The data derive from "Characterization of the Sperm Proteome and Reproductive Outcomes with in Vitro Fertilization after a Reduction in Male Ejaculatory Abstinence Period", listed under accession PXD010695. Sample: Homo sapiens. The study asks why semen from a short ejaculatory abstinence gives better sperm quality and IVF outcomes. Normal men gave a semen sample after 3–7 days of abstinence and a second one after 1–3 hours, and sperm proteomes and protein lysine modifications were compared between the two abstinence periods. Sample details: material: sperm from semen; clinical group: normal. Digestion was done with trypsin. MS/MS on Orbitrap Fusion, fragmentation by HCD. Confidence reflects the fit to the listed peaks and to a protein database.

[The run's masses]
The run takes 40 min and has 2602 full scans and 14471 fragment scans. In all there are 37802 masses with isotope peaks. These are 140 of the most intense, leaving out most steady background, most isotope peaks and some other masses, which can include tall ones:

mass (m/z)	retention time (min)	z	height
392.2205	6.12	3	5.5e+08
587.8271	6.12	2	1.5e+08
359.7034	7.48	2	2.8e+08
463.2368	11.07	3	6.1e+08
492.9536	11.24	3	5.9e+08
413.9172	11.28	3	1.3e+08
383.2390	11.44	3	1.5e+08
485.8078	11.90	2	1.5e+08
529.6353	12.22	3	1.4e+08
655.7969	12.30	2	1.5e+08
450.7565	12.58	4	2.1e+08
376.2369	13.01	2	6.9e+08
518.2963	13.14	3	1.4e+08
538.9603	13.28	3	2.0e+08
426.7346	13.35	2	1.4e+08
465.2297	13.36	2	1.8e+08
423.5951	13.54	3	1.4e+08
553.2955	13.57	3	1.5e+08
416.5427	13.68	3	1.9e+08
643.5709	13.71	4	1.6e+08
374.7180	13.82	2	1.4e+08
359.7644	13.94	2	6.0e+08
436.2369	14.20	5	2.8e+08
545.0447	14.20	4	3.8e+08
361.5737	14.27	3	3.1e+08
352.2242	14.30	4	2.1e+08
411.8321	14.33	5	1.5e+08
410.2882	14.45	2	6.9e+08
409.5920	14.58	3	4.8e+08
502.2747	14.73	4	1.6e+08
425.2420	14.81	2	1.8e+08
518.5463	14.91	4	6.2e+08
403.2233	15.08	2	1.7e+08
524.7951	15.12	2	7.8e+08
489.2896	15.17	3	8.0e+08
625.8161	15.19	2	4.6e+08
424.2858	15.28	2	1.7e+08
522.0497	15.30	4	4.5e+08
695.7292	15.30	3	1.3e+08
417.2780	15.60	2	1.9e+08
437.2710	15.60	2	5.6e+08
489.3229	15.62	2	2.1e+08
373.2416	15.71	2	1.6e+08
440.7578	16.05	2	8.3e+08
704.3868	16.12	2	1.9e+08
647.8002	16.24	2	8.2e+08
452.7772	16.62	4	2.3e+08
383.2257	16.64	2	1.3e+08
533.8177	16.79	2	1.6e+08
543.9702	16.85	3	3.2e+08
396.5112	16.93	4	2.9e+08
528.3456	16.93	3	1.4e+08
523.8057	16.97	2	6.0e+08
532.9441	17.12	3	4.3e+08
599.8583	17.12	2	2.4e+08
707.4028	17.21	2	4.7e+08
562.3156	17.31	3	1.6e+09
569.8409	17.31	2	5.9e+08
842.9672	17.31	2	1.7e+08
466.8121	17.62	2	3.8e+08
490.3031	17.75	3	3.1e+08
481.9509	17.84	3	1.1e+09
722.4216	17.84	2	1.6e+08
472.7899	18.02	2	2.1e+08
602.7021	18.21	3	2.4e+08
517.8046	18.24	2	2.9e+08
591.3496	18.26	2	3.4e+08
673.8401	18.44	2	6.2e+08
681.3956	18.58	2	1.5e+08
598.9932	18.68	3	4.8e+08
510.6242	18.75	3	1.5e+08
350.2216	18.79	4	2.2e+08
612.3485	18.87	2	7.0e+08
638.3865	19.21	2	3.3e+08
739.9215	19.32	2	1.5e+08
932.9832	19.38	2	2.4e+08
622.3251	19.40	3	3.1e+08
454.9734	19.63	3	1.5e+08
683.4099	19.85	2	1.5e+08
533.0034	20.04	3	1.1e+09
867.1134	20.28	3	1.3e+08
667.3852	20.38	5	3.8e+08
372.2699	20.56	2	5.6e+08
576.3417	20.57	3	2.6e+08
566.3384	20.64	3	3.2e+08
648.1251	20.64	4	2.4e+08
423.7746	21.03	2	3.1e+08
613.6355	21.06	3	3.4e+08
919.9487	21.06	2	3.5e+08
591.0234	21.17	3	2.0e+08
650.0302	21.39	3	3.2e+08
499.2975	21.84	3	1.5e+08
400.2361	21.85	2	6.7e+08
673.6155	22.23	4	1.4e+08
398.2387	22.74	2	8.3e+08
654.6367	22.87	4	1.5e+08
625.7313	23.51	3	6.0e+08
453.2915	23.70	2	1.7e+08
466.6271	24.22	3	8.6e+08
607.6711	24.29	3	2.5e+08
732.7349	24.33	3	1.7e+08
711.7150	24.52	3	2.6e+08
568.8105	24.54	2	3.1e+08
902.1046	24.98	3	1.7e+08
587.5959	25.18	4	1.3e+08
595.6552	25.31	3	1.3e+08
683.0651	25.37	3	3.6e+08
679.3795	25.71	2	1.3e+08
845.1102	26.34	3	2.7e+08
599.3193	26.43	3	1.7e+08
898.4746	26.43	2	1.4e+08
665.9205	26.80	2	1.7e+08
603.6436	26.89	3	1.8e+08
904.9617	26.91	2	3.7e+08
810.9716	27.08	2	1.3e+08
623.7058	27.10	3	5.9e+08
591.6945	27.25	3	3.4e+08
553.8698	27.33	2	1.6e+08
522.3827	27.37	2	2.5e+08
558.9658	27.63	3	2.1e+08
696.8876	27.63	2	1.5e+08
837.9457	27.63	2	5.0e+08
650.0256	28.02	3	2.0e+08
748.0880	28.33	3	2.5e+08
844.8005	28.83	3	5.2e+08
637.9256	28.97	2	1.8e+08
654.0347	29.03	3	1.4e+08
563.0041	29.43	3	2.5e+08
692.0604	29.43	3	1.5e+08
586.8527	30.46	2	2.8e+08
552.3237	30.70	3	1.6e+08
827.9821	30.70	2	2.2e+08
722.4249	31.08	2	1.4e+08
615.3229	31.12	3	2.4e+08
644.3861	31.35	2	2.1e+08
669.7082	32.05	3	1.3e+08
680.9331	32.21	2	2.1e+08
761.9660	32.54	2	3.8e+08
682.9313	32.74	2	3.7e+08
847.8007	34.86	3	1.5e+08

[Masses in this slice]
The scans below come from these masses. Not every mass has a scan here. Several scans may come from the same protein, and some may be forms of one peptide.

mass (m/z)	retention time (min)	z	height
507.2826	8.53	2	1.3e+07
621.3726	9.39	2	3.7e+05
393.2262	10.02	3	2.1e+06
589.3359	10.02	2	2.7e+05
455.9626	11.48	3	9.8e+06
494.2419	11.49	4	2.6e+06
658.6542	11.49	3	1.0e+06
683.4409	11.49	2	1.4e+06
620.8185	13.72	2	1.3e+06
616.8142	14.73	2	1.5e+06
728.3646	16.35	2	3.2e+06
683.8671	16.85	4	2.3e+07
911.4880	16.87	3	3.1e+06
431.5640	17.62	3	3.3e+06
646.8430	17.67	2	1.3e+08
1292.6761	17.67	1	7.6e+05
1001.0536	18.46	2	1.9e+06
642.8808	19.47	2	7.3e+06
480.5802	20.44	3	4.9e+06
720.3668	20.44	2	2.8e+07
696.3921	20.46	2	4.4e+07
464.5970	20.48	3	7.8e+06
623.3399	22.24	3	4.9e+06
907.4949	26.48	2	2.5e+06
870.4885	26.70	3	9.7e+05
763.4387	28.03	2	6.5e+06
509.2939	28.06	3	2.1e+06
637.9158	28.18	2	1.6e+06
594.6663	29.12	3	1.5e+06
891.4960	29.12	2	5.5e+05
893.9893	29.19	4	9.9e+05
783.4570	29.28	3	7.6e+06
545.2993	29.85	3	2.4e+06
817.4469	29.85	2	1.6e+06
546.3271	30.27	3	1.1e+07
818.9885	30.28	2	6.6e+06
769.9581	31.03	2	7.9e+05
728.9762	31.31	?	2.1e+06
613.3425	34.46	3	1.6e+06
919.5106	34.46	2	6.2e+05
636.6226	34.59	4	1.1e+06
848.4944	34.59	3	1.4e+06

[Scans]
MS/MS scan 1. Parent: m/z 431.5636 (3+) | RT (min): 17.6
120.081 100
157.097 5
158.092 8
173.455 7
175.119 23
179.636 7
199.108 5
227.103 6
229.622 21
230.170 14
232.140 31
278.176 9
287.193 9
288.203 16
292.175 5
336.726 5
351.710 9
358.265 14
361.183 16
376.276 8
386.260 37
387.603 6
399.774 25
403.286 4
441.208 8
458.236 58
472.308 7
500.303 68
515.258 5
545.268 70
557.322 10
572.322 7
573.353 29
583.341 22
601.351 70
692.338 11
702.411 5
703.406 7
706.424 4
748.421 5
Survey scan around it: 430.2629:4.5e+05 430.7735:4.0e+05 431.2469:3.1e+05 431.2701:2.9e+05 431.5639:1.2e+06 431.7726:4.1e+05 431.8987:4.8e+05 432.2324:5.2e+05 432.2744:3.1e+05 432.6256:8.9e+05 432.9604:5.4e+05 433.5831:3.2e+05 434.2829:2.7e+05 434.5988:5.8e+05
Interpretation: (tmt)-GVNTFSPEGR (very strong, 99%)
Explained peaks:
120.08: immonium F
158.09: y(1)-NH3+
175.12: y(1)+
199.11: int PE-CO
227.10: int PE
229.62: y(4)++
230.17: cleaved tag
232.14: y(2)+
287.19: b(1)+
358.27: a(2)+
361.18: y(3)+
386.26: b(2)+
441.21: y(4)-NH3+
458.24: y(4)+
472.31: a(3)+
500.30: b(3)+
545.27: y(5)+
573.35: a(4)+
583.34: b(4)-H2O+
601.35: b(4)+
692.34: y(6)+
748.42: b(5)+

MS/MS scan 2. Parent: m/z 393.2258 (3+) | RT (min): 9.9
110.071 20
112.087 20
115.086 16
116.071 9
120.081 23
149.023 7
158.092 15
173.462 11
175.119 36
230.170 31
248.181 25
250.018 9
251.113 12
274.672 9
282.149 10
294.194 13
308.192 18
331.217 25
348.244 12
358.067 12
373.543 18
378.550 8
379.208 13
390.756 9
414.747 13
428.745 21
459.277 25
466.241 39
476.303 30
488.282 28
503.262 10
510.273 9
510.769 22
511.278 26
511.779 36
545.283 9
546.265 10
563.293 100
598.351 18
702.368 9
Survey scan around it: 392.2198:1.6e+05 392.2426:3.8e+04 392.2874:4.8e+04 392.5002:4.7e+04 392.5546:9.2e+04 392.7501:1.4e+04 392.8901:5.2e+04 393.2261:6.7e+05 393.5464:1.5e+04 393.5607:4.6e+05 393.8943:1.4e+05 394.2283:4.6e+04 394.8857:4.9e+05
Interpretation: (tmt)-TQRPSGFR (very strong, 99%)
Explained peaks:
112.09: immonium R-NH3
120.08: immonium F
158.09: y(1)-NH3+
175.12: y(1)+
230.17: cleaved tag
282.15: y(5)++
308.19: b(3)++
331.22: b(1)+
379.21: y(3)+
428.75: b(6)++
459.28: b(2)+
466.24: y(4)+
545.28: y(5)-H2O+
546.27: y(5)-NH3+
563.29: y(5)+
598.35: b(3)-NH3+
702.37: y(6)-NH3+

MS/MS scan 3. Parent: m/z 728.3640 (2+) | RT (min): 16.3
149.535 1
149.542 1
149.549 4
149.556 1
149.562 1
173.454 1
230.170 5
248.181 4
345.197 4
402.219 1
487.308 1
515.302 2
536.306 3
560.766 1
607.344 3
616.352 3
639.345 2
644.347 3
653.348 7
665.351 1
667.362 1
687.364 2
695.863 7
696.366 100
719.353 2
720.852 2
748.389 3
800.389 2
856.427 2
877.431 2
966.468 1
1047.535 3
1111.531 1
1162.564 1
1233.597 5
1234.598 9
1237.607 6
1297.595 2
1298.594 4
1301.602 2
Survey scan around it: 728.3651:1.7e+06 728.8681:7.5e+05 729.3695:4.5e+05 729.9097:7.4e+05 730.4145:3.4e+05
Interpretation: (tmt)-DGLEM(ox)EK(tmt)C(cam) (strong, 90%)
Explained peaks:
230.17: cleaved tag
345.20: b(1)+
402.22: b(2)+
487.31: a(3)+
515.30: b(3)+
536.31: y(2)+
616.35: a(4)+
639.35: b(7)++
644.35: b(4)+
665.35: y(3)+
696.37: prec-CH4SO++
719.35: prec-H2O++
748.39: y(4)-CH4SO+
856.43: b(6)-CH4SO+
877.43: y(5)-CH4SO+
1047.54: y(7)-CH4SO+
1111.53: y(7)+

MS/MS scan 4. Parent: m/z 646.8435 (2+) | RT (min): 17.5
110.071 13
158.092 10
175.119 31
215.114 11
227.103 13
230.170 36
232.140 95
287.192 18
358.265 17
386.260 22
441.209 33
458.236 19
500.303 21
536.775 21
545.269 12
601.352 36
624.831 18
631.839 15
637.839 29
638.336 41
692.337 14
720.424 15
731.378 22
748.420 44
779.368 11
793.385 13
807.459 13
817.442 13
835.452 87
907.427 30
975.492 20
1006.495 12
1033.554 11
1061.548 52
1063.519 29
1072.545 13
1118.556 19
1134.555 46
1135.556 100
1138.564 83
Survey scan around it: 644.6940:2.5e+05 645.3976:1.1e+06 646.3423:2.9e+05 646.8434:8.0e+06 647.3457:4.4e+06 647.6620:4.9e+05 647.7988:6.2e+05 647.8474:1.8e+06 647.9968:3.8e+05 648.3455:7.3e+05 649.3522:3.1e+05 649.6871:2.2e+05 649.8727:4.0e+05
The same neutral mass as scan 1, in a different charge state and at about the same time. Recurring here: scan 1's b(3)+, b(4)+, b(5)+, y(1)+, y(2)+, y(4)+, y(5)+ and y(6)+.
Interpretation: (tmt)-GVNTFSPEGR (very strong, 99%)
Explained peaks:
158.09: y(1)-NH3+
175.12: y(1)+
215.11: y(2)-NH3+
227.10: int PE
230.17: cleaved tag
232.14: y(2)+
287.19: b(1)+
358.27: a(2)+
386.26: b(2)+
441.21: y(4)-NH3+
458.24: y(4)+
500.30: b(3)+
545.27: y(5)+
601.35: b(4)+
637.84: prec-H2O++
638.34: prec-NH3++
692.34: y(6)+
720.42: a(5)+
748.42: b(5)+
793.39: y(7)+
807.46: a(6)+
817.44: b(6)-H2O+
835.45: b(6)+
907.43: y(8)+
1006.50: y(9)+
1033.55: a(8)+
1061.55: b(8)+

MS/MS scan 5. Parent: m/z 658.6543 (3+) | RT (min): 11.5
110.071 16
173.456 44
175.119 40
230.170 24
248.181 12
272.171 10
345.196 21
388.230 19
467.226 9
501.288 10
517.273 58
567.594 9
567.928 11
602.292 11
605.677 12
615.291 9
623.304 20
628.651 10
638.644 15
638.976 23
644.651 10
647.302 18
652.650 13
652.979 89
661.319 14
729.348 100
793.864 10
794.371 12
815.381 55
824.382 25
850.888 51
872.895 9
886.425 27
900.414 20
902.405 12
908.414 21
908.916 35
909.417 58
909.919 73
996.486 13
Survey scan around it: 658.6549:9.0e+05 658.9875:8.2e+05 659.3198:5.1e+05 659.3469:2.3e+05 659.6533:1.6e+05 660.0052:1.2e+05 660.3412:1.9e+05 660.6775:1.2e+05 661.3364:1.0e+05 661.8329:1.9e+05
Interpretation: (tmt)-N(deam)GVC(cam)YHQRPDENVR (very strong, 99%)
Explained peaks:
110.07: immonium H
175.12: y(1)+
230.17: cleaved tag
345.20: b(1)+
388.23: y(3)+
501.29: b(3)+
517.27: y(4)+
623.30: b(8)++
652.65: prec-H2O+++
652.98: prec-NH3+++
661.32: b(4)+
729.35: y(6)+
793.86: b(11)++
794.37: b(11)++ isotope
815.38: y(13)++
824.38: b(5)+
850.89: b(12)++
900.41: b(13)++
996.49: y(8)-NH3+

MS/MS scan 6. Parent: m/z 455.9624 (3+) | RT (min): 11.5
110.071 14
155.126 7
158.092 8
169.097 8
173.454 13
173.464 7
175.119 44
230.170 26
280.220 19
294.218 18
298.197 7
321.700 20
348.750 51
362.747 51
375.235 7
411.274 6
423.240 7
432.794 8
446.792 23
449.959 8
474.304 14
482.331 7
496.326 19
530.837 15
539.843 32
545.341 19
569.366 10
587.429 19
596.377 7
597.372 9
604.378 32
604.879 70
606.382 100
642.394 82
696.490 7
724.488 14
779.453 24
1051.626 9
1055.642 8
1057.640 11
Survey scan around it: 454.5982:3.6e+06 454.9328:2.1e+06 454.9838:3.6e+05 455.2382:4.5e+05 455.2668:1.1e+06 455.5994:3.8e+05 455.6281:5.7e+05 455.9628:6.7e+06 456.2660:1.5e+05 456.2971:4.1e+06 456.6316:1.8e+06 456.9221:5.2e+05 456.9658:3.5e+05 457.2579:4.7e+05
Interpretation: (tmt)-K(tmt)HPAVSIR (very strong, 99%)
Explained peaks:
110.07: immonium H
158.09: y(1)-NH3+
169.10: int PA
175.12: y(1)+
230.17: cleaved tag
294.22: b(1)++
321.70: y(6)++
362.75: b(2)++
375.24: y(3)+
411.27: b(3)++
446.79: b(4)++
449.96: prec-H2O+++
474.30: y(4)+
496.33: b(5)++
530.84: b(6)-H2O++
539.84: b(6)++
545.34: y(5)+
587.43: b(1)+
642.39: y(6)+
696.49: a(2)+
724.49: b(2)+
779.45: y(7)+

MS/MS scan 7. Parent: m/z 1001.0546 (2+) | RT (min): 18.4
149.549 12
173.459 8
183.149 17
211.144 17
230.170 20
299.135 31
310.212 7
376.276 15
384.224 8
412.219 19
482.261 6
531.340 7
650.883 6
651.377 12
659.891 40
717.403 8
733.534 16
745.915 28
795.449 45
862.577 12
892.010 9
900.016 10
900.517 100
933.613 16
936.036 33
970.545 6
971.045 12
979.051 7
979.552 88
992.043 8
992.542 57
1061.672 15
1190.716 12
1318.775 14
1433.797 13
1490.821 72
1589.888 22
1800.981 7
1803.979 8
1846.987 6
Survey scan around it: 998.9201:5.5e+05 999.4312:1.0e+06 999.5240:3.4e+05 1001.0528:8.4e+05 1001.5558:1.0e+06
Interpretation: no peptide assigned

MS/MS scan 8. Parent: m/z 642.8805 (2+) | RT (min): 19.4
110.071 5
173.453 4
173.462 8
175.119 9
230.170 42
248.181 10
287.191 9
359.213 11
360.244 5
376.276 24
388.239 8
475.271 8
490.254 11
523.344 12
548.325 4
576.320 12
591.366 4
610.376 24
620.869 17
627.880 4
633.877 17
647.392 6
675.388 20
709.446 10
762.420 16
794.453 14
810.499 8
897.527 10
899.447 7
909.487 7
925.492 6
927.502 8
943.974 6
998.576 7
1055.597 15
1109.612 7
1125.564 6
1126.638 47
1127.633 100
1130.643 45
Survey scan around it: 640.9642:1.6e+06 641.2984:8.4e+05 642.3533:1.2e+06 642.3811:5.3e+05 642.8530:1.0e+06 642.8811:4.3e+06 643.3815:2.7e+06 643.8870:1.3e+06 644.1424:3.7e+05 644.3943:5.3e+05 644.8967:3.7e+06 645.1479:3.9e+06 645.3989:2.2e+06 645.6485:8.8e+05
Interpretation: (tmt)-GTSTVSFK(tmt) (very strong, 99%)
Explained peaks:
230.17: cleaved tag
287.19: b(1)+
360.24: a(2)+
376.28: y(1)+
388.24: b(2)+
475.27: b(3)+
523.34: y(2)+
548.33: a(4)+
576.32: b(4)+
610.38: y(3)+
633.88: prec-H2O++
647.39: a(5)+
675.39: b(5)+
709.45: y(4)+
762.42: b(6)+
810.50: y(5)+
897.53: y(6)+
909.49: b(7)+
998.58: y(7)+

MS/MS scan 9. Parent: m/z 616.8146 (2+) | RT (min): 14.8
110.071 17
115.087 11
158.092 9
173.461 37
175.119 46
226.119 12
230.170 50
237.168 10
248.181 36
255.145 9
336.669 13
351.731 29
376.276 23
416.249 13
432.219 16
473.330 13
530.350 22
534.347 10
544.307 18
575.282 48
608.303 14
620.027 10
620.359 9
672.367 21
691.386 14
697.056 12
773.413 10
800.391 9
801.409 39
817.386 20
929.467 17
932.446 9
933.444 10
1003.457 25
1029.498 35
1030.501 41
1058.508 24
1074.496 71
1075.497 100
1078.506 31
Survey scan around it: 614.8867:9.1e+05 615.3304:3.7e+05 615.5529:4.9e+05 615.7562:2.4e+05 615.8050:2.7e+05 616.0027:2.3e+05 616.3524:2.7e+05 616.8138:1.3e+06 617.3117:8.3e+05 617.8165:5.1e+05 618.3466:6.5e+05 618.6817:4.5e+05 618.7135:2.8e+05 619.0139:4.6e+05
Interpretation: (tmt)-WQQEQER (very strong, 99%)
Explained peaks:
158.09: y(1)-NH3+
175.12: y(1)+
230.17: cleaved tag
416.25: b(1)+
432.22: y(3)+
544.31: b(2)+
608.30: prec-NH3++
672.37: b(3)+
773.41: a(4)+
801.41: b(4)+
817.39: y(6)+
929.47: b(5)+
1058.51: b(6)+

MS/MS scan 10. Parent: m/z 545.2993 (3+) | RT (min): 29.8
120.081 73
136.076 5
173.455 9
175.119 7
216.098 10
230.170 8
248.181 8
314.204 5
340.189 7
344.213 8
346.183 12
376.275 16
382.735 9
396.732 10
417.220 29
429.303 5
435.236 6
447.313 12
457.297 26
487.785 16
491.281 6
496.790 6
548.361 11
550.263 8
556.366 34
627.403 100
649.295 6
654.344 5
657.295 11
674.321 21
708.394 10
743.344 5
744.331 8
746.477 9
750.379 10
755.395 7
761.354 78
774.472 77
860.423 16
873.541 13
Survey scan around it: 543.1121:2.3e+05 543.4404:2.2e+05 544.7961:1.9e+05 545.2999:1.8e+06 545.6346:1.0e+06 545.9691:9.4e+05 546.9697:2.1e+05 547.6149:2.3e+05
Interpretation: (tmt)-NLVAFVSQEAGNR (very strong, 99%)
Explained peaks:
120.08: immonium F
175.12: y(1)+
216.10: int SQ
230.17: cleaved tag
344.21: b(1)+
346.18: y(3)+
417.22: y(4)+
429.30: a(2)+
457.30: b(2)+
556.37: b(3)+
627.40: b(4)+
657.30: y(6)-NH3+
674.32: y(6)+
743.34: y(7)-H2O+
744.33: y(7)-NH3+
746.48: a(5)+
761.35: y(7)+
774.47: b(5)+
860.42: y(8)+
873.54: b(6)+

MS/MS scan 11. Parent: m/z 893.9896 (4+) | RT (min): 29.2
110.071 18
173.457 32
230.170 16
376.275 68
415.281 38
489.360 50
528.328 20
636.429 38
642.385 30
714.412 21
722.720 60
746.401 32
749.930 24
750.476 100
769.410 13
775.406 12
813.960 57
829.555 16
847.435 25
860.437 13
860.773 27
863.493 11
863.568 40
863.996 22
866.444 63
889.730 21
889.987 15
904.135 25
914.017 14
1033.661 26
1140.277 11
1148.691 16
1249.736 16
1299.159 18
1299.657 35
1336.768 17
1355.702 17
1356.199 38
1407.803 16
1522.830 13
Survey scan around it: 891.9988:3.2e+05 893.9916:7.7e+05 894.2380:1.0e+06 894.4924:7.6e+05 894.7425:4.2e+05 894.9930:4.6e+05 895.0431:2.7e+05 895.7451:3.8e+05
Interpretation: (tmt)-K(tmt)IEPELDGSAQVTSHDASTN(deam)GLINFIK(tmt) (very strong, 99%)
Explained peaks:
110.07: immonium H
230.17: cleaved tag
376.28: y(1)+
415.28: b(3)++
489.36: y(2)+
528.33: b(5)++
636.43: y(3)+
642.39: b(7)++
714.41: b(9)++
722.72: b(16)+++
746.40: b(17)+++
749.93: b(10)++
750.48: y(4)+
775.41: b(18)+++
813.96: b(11)++
829.56: b(3)+
847.44: b(20)+++
863.49: b(12)++
866.44: b(21)+++
889.73: prec-NH3++++
889.99: prec-NH3++++ isotope
904.14: b(22)+++
914.02: b(13)++
1033.66: y(7)+
1148.69: y(8)+
1249.74: y(9)+
1299.16: b(21)++
1299.66: b(21)++ isotope
1336.77: y(10)+
1355.70: b(22)++
1356.20: b(22)++ isotope
1407.80: y(11)+
1522.83: y(12)+

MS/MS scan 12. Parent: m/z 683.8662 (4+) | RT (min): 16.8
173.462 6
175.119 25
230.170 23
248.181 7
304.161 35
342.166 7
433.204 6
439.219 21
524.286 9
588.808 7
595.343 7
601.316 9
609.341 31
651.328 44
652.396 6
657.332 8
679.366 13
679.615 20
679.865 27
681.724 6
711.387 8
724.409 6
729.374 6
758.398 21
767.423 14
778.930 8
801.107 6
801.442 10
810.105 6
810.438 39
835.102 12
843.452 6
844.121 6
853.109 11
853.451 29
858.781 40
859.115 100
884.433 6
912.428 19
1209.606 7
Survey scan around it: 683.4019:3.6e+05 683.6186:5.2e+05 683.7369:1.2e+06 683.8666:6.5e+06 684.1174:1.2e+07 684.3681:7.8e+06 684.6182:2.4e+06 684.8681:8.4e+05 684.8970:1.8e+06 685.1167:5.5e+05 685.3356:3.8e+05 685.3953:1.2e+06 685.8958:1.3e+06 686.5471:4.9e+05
Interpretation: (tmt)-NQEQMK(tmt)PLEEK(tmt)QEEER (very strong, 99%)
Explained peaks:
175.12: y(1)+
230.17: cleaved tag
304.16: y(2)+
433.20: y(3)+
524.29: y(6)++
588.81: y(7)++
601.32: b(3)+
609.34: b(6)++
679.37: prec-H2O++++
679.62: prec-NH3++++
679.87: prec-NH3++++ isotope
681.72: b(11)+++
711.39: y(13)+++
724.41: b(12)+++
729.37: b(4)+
758.40: y(10)++
767.42: b(13)+++
778.93: b(9)++
810.44: b(14)+++
843.45: b(10)++
853.45: b(15)+++

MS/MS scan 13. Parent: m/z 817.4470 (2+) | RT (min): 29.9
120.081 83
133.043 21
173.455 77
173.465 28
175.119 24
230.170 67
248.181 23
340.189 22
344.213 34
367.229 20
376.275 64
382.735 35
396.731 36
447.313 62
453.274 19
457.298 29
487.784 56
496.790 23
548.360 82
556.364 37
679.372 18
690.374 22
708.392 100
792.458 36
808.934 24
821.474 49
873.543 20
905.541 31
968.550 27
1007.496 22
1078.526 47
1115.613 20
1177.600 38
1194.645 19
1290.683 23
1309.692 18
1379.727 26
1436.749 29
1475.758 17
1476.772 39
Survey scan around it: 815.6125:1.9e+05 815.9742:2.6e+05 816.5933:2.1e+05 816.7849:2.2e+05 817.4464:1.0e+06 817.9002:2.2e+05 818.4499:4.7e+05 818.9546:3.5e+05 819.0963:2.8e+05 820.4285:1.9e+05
Same neutral mass as scan 10, at another charge and at about the same time. The peaks in common include scan 10's b(1)+, b(2)+, b(3)+, b(6)+ and y(1)+.
Interpretation: (tmt)-NLVAFVSQEAGNR (very strong, 99%)
Explained peaks:
120.08: immonium F
175.12: y(1)+
230.17: cleaved tag
344.21: b(1)+
457.30: b(2)+
556.36: b(3)+
808.93: prec-NH3++
873.54: b(6)+
1007.50: y(9)+
1078.53: y(10)+
1177.60: y(11)+
1290.68: y(12)+

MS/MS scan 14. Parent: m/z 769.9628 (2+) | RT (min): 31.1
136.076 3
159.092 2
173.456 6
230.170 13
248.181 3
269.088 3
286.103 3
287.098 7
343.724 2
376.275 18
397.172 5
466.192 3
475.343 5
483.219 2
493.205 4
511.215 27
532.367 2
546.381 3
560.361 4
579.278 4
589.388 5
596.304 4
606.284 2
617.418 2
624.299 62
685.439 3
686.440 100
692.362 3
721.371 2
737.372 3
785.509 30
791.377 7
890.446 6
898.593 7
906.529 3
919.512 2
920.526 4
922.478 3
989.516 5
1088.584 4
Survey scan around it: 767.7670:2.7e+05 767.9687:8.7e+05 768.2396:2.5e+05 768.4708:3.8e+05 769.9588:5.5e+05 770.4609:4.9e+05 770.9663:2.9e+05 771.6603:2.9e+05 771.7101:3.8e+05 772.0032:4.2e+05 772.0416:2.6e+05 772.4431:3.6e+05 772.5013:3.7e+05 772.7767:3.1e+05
Interpretation: (tmt)-QTLALMFQK(tmt) with an M+1 precursor (very weak, 30%)
Explained peaks:
230.17: cleaved tag
376.28: y(1)+

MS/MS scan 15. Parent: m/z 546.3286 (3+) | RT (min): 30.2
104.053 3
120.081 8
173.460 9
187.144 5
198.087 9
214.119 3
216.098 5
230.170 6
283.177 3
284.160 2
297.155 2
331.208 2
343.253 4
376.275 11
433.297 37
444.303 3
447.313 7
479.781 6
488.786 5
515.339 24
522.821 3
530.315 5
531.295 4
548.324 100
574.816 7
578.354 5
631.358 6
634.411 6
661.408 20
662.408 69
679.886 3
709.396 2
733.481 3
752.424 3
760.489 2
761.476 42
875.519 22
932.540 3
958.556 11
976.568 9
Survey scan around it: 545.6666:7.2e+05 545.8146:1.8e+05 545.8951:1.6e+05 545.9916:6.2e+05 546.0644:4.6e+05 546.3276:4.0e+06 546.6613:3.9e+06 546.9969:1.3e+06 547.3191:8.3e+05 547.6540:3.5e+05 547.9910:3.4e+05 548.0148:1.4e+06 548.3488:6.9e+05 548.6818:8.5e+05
Interpretation: (tmt)-LTAFVNTLN(deam)GK(tmt) (very strong, 99%)
Explained peaks:
120.08: immonium F
198.09: int NT-H2O
214.12: int VN
216.10: int NT
230.17: cleaved tag
331.21: y(4)++
343.25: b(1)+
376.28: y(1)+
433.30: y(2)+
444.30: b(2)+
515.34: b(3)+
530.32: y(3)-H2O+
531.30: y(3)-NH3+
548.32: y(3)+
634.41: a(4)+
661.41: y(4)+
662.41: b(4)+
733.48: a(5)+
761.48: b(5)+
875.52: b(6)+
958.56: b(7)-H2O+
976.57: b(7)+

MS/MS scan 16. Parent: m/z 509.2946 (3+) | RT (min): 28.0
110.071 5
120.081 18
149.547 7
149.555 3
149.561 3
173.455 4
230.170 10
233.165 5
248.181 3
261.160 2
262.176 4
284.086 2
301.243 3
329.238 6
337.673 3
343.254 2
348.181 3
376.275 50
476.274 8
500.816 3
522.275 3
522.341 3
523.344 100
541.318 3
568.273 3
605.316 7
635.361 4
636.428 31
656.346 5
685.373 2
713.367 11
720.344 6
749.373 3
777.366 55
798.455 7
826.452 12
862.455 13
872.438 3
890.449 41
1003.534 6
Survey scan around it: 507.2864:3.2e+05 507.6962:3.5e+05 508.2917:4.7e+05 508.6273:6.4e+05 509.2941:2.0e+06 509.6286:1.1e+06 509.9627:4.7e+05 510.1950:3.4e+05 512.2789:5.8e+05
Interpretation: (tmt)-VM(ox)EN(deam)GLLFK(tmt) (very strong, 99%)
Explained peaks:
120.08: immonium F
230.17: cleaved tag
233.17: int LF-CO
261.16: int LF
262.18: y(2)++
301.24: a(1)+
329.24: b(1)+
376.28: y(1)+
476.27: b(2)+
523.34: y(2)+
541.32: b(3)-CH4SO+
605.32: b(3)+
636.43: y(3)+
656.35: b(4)-CH4SO+
713.37: b(5)-CH4SO+
720.34: b(4)+
749.37: a(5)+
777.37: b(5)+
826.45: b(6)-CH4SO+
862.46: a(6)+
872.44: b(6)-H2O+
890.45: b(6)+
1003.53: b(7)+

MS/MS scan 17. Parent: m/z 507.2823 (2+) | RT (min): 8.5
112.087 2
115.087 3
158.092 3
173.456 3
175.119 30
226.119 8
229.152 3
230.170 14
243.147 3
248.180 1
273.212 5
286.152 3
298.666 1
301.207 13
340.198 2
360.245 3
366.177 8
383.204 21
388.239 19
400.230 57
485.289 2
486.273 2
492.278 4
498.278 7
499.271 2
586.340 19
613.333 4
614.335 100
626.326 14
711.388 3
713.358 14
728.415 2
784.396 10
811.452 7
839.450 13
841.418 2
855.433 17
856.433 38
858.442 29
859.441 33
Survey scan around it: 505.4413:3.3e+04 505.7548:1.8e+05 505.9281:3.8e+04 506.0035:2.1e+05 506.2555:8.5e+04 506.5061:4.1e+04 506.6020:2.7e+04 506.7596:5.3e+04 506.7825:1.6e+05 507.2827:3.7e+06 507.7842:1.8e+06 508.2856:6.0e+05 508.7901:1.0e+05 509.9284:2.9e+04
Interpretation: (tmt)-ASPEPQR (very strong, 99%)
Explained peaks:
112.09: immonium R-NH3
158.09: y(1)-NH3+
175.12: y(1)+
226.12: int PQ
230.17: cleaved tag
273.21: a(1)+
286.15: y(2)-NH3+
301.21: b(1)+
360.25: a(2)+
383.20: y(3)-NH3+
388.24: b(2)+
400.23: y(3)+
485.29: b(3)+
498.28: prec-H2O++
586.34: a(4)+
614.34: b(4)+
626.33: y(5)+
711.39: b(5)+
713.36: y(6)+
811.45: a(6)+
839.45: b(6)+

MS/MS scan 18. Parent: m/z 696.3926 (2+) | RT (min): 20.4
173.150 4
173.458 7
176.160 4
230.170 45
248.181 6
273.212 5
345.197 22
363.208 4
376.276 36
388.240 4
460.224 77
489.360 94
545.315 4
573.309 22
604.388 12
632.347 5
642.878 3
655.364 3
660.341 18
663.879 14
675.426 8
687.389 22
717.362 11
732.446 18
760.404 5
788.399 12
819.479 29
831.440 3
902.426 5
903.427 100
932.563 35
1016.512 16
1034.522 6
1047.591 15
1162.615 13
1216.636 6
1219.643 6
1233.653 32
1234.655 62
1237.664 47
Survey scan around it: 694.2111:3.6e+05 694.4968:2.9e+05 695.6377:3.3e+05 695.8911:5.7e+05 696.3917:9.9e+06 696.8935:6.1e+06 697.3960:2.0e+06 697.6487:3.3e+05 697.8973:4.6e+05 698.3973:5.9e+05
Interpretation: (tmt)-DDLSGADIK(tmt) (very strong, 99%)
Explained peaks:
230.17: cleaved tag
345.20: b(1)+
376.28: y(1)+
460.22: b(2)+
489.36: y(2)+
545.32: a(3)+
573.31: b(3)+
604.39: y(3)+
632.35: a(4)+
660.34: b(4)+
675.43: y(4)+
687.39: prec-H2O++
717.36: b(5)+
732.45: y(5)+
760.40: a(6)+
788.40: b(6)+
819.48: y(6)+
903.43: b(7)+
932.56: y(7)+
1016.51: b(8)+
1047.59: y(8)+

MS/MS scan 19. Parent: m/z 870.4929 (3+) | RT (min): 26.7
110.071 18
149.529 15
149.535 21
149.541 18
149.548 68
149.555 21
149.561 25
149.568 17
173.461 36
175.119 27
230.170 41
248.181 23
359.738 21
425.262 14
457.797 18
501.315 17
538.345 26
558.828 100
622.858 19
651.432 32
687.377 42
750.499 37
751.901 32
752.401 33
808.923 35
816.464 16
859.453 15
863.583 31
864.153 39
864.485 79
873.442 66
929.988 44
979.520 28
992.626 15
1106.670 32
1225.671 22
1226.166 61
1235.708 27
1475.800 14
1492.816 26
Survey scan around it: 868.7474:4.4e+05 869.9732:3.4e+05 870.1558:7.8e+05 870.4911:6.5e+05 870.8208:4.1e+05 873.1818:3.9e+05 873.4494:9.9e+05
Interpretation: (tmt)-MK(tmt)PVSDQEENELVILHLR with an M+1 precursor (very strong, 99%)
Explained peaks:
110.07: immonium H
175.12: y(1)+
230.17: cleaved tag
359.74: b(2)++
425.26: y(3)+
457.80: b(4)++
501.32: b(5)++
538.35: y(4)+
558.83: b(6)++
622.86: b(7)++
651.43: y(5)+
687.38: b(8)++
750.50: y(6)+
751.90: b(9)++
752.40: b(9)++ isotope
808.92: b(10)++
863.58: y(7)+
864.15: prec-H2O+++
864.49: prec-NH3+++
873.44: b(11)++
929.99: b(12)++
979.52: b(13)++
992.63: y(8)+
1106.67: y(9)+
1235.71: y(10)+
1492.82: y(12)+

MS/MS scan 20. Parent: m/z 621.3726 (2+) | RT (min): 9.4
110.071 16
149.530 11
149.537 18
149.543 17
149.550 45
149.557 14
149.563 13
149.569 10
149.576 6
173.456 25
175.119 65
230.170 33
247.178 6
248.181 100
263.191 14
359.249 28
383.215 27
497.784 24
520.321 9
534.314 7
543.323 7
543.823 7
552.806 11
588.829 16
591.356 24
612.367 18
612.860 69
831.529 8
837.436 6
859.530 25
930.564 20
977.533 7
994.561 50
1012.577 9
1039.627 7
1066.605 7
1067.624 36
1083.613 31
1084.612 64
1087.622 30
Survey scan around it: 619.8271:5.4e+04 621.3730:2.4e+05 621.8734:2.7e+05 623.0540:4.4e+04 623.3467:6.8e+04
Interpretation: unidentified

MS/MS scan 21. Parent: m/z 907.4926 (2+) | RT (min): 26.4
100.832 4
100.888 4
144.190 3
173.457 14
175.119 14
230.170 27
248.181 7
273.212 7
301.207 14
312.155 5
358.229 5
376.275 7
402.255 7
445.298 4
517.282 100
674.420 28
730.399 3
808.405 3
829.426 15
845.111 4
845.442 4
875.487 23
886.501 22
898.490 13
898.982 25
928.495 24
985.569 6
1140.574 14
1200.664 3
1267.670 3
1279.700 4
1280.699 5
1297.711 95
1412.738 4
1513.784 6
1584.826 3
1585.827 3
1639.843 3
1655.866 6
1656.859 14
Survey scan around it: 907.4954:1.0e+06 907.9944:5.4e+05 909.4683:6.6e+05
Interpretation: (tmt)-ATDPSQVPDVISSIR (very strong, 99%)
Explained peaks:
175.12: y(1)+
230.17: cleaved tag
273.21: a(1)+
301.21: b(1)+
312.16: int VPD
402.26: b(2)+
517.28: b(3)+
674.42: y(6)+
829.43: b(6)+
886.50: y(8)+
898.49: prec-H2O++
898.98: prec-NH3++
928.50: b(7)+
985.57: y(9)+
1140.57: b(9)+
1200.66: y(11)+
1279.70: y(12)-H2O+
1280.70: y(12)-H2O+ isotope
1297.71: y(12)+
1412.74: y(13)+
1513.78: y(14)+

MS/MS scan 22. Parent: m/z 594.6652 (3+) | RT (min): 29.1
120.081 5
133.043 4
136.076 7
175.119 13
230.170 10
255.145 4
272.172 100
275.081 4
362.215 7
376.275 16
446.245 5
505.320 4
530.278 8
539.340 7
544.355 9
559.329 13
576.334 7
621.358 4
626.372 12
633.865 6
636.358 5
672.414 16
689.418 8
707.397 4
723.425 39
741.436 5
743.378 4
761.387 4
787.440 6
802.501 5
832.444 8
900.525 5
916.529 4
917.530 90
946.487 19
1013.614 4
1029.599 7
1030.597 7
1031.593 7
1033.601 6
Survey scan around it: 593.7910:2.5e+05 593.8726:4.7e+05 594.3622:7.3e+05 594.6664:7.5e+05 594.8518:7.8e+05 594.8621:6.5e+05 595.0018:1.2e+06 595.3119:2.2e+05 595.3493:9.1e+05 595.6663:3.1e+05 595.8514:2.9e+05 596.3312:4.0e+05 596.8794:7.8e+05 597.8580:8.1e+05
Interpretation: (tmt)-TDILC(cam)NLPSYK(tmt) (very strong, 99%)
Explained peaks:
133.04: immonium C(cam)
136.08: immonium Y
230.17: cleaved tag
362.22: y(4)++
376.28: y(1)+
446.25: b(2)+
539.34: y(2)+
559.33: b(3)+
626.37: y(3)+
672.41: b(4)+
723.43: y(4)+
832.44: b(5)+
946.49: b(6)+

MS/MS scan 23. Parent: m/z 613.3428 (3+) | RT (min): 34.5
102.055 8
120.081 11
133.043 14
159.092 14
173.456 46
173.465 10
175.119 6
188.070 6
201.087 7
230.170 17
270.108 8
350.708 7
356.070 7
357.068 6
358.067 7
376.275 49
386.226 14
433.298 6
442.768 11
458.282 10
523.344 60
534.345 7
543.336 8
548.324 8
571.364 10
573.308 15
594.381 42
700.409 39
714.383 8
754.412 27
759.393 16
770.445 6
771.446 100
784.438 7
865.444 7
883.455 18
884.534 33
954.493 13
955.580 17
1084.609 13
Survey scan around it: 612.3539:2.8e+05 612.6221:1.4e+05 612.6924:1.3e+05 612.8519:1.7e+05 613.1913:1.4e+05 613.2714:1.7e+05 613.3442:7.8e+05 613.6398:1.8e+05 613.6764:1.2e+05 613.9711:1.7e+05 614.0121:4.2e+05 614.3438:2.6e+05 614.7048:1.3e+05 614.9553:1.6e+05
Interpretation: (tmt)-EVIEAIAEC(cam)AFK(tmt) (very strong, 99%)
Explained peaks:
102.06: immonium E
120.08: immonium F
133.04: immonium C(cam)
201.09: int EA
230.17: cleaved tag
376.28: y(1)+
458.28: b(2)+
523.34: y(2)+
571.36: b(3)+
594.38: y(3)+
700.41: b(4)+
754.41: y(4)+
771.45: b(5)+
865.44: y(5)-H2O+
883.46: y(5)+
884.53: b(6)+
954.49: y(6)+
1084.61: b(8)+

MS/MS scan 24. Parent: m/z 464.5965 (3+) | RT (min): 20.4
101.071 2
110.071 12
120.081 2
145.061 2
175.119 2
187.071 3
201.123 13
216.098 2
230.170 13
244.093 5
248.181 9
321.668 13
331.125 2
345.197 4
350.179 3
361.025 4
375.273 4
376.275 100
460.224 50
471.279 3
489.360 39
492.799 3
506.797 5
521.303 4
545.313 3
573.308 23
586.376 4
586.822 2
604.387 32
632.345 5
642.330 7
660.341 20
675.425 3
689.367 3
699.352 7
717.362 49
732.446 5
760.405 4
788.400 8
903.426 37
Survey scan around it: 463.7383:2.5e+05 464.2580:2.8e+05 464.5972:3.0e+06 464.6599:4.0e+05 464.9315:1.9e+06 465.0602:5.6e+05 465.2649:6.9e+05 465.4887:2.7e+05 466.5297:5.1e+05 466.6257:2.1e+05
The same neutral mass as scan 18, at another charge and at about the same time. Recurring here: that scan's b(5)+, b(6)+, b(7)+, y(1)+, y(2)+, y(3)+, y(4)+ and y(5)+.
Interpretation: (tmt)-DDLSGADIK(tmt) (very strong, 99%)
Explained peaks:
145.06: int SG
187.07: int AD
201.12: int LS
216.10: int SGA
230.17: cleaved tag
244.09: int GAD
331.13: int SGAD
345.20: b(1)+
376.28: y(1)+
460.22: b(2)+
489.36: y(2)+
545.31: a(3)+
573.31: b(3)+
586.38: y(3)-H2O+
604.39: y(3)+
632.35: a(4)+
642.33: b(4)-H2O+
660.34: b(4)+
675.43: y(4)+
689.37: a(5)+
699.35: b(5)-H2O+
717.36: b(5)+
732.45: y(5)+
760.41: a(6)+
788.40: b(6)+
903.43: b(7)+

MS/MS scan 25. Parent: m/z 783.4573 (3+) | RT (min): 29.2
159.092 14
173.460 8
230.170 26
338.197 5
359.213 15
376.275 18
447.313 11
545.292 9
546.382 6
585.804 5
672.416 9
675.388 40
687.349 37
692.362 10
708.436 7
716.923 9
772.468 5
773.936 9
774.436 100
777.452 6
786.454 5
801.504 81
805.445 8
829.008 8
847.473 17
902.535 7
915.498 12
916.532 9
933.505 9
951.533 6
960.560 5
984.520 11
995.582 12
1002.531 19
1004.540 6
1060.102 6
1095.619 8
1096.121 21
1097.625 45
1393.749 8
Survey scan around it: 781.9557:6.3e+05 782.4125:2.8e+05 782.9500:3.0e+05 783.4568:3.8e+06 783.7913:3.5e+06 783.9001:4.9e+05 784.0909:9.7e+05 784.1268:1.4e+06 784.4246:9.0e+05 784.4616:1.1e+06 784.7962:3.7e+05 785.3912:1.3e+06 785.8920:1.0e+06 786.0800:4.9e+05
Interpretation: (tmt)-EWFLQAAK(tmt)DPSAVAK(tmt) (very strong, 99%)
Explained peaks:
159.09: immonium W
230.17: cleaved tag
359.21: b(1)+
376.28: y(1)+
447.31: y(2)+
545.29: b(2)+
546.38: y(3)+
692.36: b(3)+
708.44: y(10)++
716.92: b(8)++
772.47: y(11)++
774.44: b(9)++
777.45: prec-H2O+++
801.50: y(6)+
805.45: b(4)+
829.01: y(12)++
902.54: y(13)++
915.50: b(5)-H2O+
916.53: y(7)+
933.51: b(5)+
951.53: b(13)++
995.58: y(14)++
1004.54: b(6)+

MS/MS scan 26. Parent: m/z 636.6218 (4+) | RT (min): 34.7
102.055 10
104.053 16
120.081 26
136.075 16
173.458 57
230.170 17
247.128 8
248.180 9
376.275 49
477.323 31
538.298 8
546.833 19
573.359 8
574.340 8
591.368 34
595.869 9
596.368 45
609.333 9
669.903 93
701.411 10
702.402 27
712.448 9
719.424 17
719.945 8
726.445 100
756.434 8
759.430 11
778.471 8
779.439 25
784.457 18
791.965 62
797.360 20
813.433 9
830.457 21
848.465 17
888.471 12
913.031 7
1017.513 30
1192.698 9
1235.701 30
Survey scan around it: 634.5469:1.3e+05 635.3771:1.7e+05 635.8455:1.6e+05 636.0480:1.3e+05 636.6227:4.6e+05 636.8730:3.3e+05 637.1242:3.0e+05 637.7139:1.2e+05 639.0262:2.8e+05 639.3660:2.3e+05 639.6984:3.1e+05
Interpretation: (tmt)-FNK(tmt)PFVFLMIEQNTK(tmt) (very strong, 99%)
Explained peaks:
102.06: immonium E
104.05: immonium M
120.08: immonium F
230.17: cleaved tag
376.28: y(1)+
477.32: y(2)+
546.83: b(5)++
573.36: y(3)-H2O+
574.34: y(3)-NH3+
591.37: y(3)+
596.37: b(6)++
669.90: b(7)++
701.41: y(4)-H2O+
702.40: y(4)-NH3+
719.42: y(4)+
726.45: b(8)++
791.97: b(9)++
830.46: y(5)-H2O+
848.47: y(5)+
913.03: b(11)++

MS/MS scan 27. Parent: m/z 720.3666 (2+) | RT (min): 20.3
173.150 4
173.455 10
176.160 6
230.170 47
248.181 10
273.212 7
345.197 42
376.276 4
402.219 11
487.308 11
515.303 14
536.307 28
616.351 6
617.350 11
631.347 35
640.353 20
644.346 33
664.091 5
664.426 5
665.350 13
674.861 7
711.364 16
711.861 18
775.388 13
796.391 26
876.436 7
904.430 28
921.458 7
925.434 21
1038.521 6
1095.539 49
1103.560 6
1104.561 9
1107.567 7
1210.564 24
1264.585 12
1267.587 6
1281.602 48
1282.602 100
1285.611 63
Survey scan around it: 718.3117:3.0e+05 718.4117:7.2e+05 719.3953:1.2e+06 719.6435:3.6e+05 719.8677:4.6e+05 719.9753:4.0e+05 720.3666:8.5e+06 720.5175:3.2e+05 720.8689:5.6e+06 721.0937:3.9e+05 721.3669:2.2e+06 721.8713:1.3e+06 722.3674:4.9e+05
Against scan 3, this peptide measures about 15.99 Da lighter. Recurring here: that scan's b(1)+, b(2)+, b(3)+, b(4)+, y(2)+ and y(3)+. Moved by the same mass, divided by the ion's charge: that scan's b(7)++ to 631.35, y(7)+ to 1095.54.
Interpretation: (tmt)-DGLEMEK(tmt)C(cam) (very strong, 99%)
Explained peaks:
230.17: cleaved tag
345.20: b(1)+
402.22: b(2)+
487.31: a(3)+
515.30: b(3)+
536.31: y(2)+
616.35: a(4)+
631.35: b(7)++
644.35: b(4)+
665.35: y(3)+
711.36: prec-H2O++
711.86: prec-NH3++
775.39: b(5)+
796.39: y(4)+
876.44: a(6)+
904.43: b(6)+
925.43: y(5)+
1038.52: y(6)+
1095.54: y(7)+

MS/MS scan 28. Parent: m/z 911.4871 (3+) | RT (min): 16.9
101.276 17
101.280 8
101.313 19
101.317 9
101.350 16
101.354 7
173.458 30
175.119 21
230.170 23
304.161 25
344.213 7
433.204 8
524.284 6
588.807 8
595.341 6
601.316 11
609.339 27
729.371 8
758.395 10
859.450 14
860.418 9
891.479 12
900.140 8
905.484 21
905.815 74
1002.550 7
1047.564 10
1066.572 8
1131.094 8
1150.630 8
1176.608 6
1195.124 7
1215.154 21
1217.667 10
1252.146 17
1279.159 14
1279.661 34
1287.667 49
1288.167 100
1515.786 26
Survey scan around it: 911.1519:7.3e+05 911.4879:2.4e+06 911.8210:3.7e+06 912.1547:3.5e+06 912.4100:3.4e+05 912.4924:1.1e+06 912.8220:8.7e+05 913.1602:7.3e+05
The same neutral mass as scan 12, in a different charge state and at about the same time. Recurring here: that scan's b(4)+, b(6)++, y(1)+, y(2)+, y(3)+, y(6)++, y(7)++ and y(10)++.
Interpretation: (tmt)-NQEQMK(tmt)PLEEK(tmt)QEEER (very strong, 99%)
Explained peaks:
175.12: y(1)+
230.17: cleaved tag
304.16: y(2)+
344.21: b(1)+
433.20: y(3)+
524.28: y(6)++
588.81: y(7)++
601.32: b(3)+
609.34: b(6)++
729.37: b(4)+
758.40: y(10)++
860.42: b(5)+
905.48: prec-H2O+++
905.82: prec-NH3+++
1002.55: y(12)++
1047.56: y(6)+
1066.57: y(13)++
1131.09: y(14)++
1150.63: b(13)++
1176.61: y(7)+
1195.12: y(15)++
1215.15: b(14)++
1217.67: b(6)+
1279.66: b(15)++
1515.79: y(10)+

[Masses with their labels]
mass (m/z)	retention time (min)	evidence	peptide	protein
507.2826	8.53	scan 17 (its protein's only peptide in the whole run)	(tmt)-ASPEPQR	BAG6 (rests on one peptide)
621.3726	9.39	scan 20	unknown	-
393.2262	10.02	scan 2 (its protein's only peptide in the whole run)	(tmt)-TQRPSGFR	IRGC (rests on one peptide)
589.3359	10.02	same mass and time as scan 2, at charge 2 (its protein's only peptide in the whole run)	(tmt)-TQRPSGFR	IRGC (rests on one peptide)
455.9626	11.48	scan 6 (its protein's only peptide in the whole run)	(tmt)-K(tmt)HPAVSIR	CMTM1 (or a close relative) (rests on one peptide)
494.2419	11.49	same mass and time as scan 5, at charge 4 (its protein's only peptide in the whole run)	(tmt)-N(deam)GVC(cam)YHQRPDENVR	TMEM190 (rests on one peptide)
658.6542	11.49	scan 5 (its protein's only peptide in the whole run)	(tmt)-N(deam)GVC(cam)YHQRPDENVR	TMEM190 (rests on one peptide)
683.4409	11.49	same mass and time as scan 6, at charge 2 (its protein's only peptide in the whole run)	(tmt)-K(tmt)HPAVSIR	CMTM1 (or a close relative) (rests on one peptide)
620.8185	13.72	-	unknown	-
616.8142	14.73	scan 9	(tmt)-WQQEQER	LIMCH1
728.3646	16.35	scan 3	(tmt)-DGLEM(ox)EK(tmt)C(cam)	TPT1
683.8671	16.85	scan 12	(tmt)-NQEQMK(tmt)PLEEK(tmt)QEEER	PSMC1
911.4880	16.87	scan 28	(tmt)-NQEQMK(tmt)PLEEK(tmt)QEEER	PSMC1
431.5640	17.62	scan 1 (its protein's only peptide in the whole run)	(tmt)-GVNTFSPEGR	PSMA5 (rests on one peptide)
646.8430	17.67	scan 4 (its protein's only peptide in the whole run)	(tmt)-GVNTFSPEGR	PSMA5 (rests on one peptide)
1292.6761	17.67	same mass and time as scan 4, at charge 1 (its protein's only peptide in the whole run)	(tmt)-GVNTFSPEGR	PSMA5 (rests on one peptide)
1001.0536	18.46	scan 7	unknown	-
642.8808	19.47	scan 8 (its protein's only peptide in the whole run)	(tmt)-GTSTVSFK(tmt)	EXOC2 (rests on one peptide)
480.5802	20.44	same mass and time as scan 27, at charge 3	(tmt)-DGLEMEK(tmt)C(cam)	TPT1
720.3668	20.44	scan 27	(tmt)-DGLEMEK(tmt)C(cam)	TPT1
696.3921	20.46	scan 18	(tmt)-DDLSGADIK(tmt)	PSMC1
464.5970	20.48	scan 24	(tmt)-DDLSGADIK(tmt)	PSMC1
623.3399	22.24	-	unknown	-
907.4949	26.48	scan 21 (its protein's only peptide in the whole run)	(tmt)-ATDPSQVPDVISSIR	TBC1D4 (rests on one peptide)
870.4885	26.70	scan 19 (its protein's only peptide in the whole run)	(tmt)-MK(tmt)PVSDQEENELVILHLR with an M+1 precursor	TBC1D4 (rests on one peptide)
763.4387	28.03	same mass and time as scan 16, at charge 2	(tmt)-VM(ox)EN(deam)GLLFK(tmt)	GPD1L
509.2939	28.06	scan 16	(tmt)-VM(ox)EN(deam)GLLFK(tmt)	GPD1L
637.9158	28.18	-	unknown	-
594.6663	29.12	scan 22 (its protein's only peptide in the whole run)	(tmt)-TDILC(cam)NLPSYK(tmt)	FBXO45 (rests on one peptide)
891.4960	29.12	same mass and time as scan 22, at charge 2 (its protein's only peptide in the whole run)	(tmt)-TDILC(cam)NLPSYK(tmt)	FBXO45 (rests on one peptide)
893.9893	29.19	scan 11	(tmt)-K(tmt)IEPELDGSAQVTSHDASTN(deam)GLINFIK(tmt)	GPI
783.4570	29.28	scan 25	(tmt)-EWFLQAAK(tmt)DPSAVAK(tmt)	GPI
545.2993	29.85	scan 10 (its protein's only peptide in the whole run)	(tmt)-NLVAFVSQEAGNR	PSMG3 (rests on one peptide)
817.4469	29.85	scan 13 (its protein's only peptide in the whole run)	(tmt)-NLVAFVSQEAGNR	PSMG3 (rests on one peptide)
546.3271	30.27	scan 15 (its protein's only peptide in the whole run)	(tmt)-LTAFVNTLN(deam)GK(tmt)	PSMD4 (or a close relative) (rests on one peptide)
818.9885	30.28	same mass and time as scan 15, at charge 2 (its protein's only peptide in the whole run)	(tmt)-LTAFVNTLN(deam)GK(tmt)	PSMD4 (or a close relative) (rests on one peptide)
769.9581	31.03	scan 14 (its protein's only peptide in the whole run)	(tmt)-QTLALMFQK(tmt) with an M+1 precursor (only a guess)	WDR87, if the peptide is right (rests on one peptide)
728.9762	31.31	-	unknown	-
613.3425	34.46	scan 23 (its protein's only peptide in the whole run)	(tmt)-EVIEAIAEC(cam)AFK(tmt)	PLCB1 (rests on one peptide)
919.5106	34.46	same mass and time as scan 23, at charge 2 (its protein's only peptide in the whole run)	(tmt)-EVIEAIAEC(cam)AFK(tmt)	PLCB1 (rests on one peptide)
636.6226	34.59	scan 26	(tmt)-FNK(tmt)PFVFLMIEQNTK(tmt)	SERPINA1
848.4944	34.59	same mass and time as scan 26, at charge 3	(tmt)-FNK(tmt)PFVFLMIEQNTK(tmt)	SERPINA1

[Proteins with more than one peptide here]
- Scans 11 and 25: 2 peptides of Glucose-6-phosphate isomerase (GPI, P06744). These scans cover residues 227-241 and 524-550 of its 558 residues.
- Scans 12, 18, 24 and 28: 2 peptides of 26S proteasome regulatory subunit 4 (PSMC1, P62191). These scans cover residues 81-96 and 388-396 of its 440 residues.
- Scans 19 and 21: 2 peptides of TBC1 domain family member 4 (TBC1D4, O60343). These scans cover residues 161-175 and 502-519 of its 1298 residues.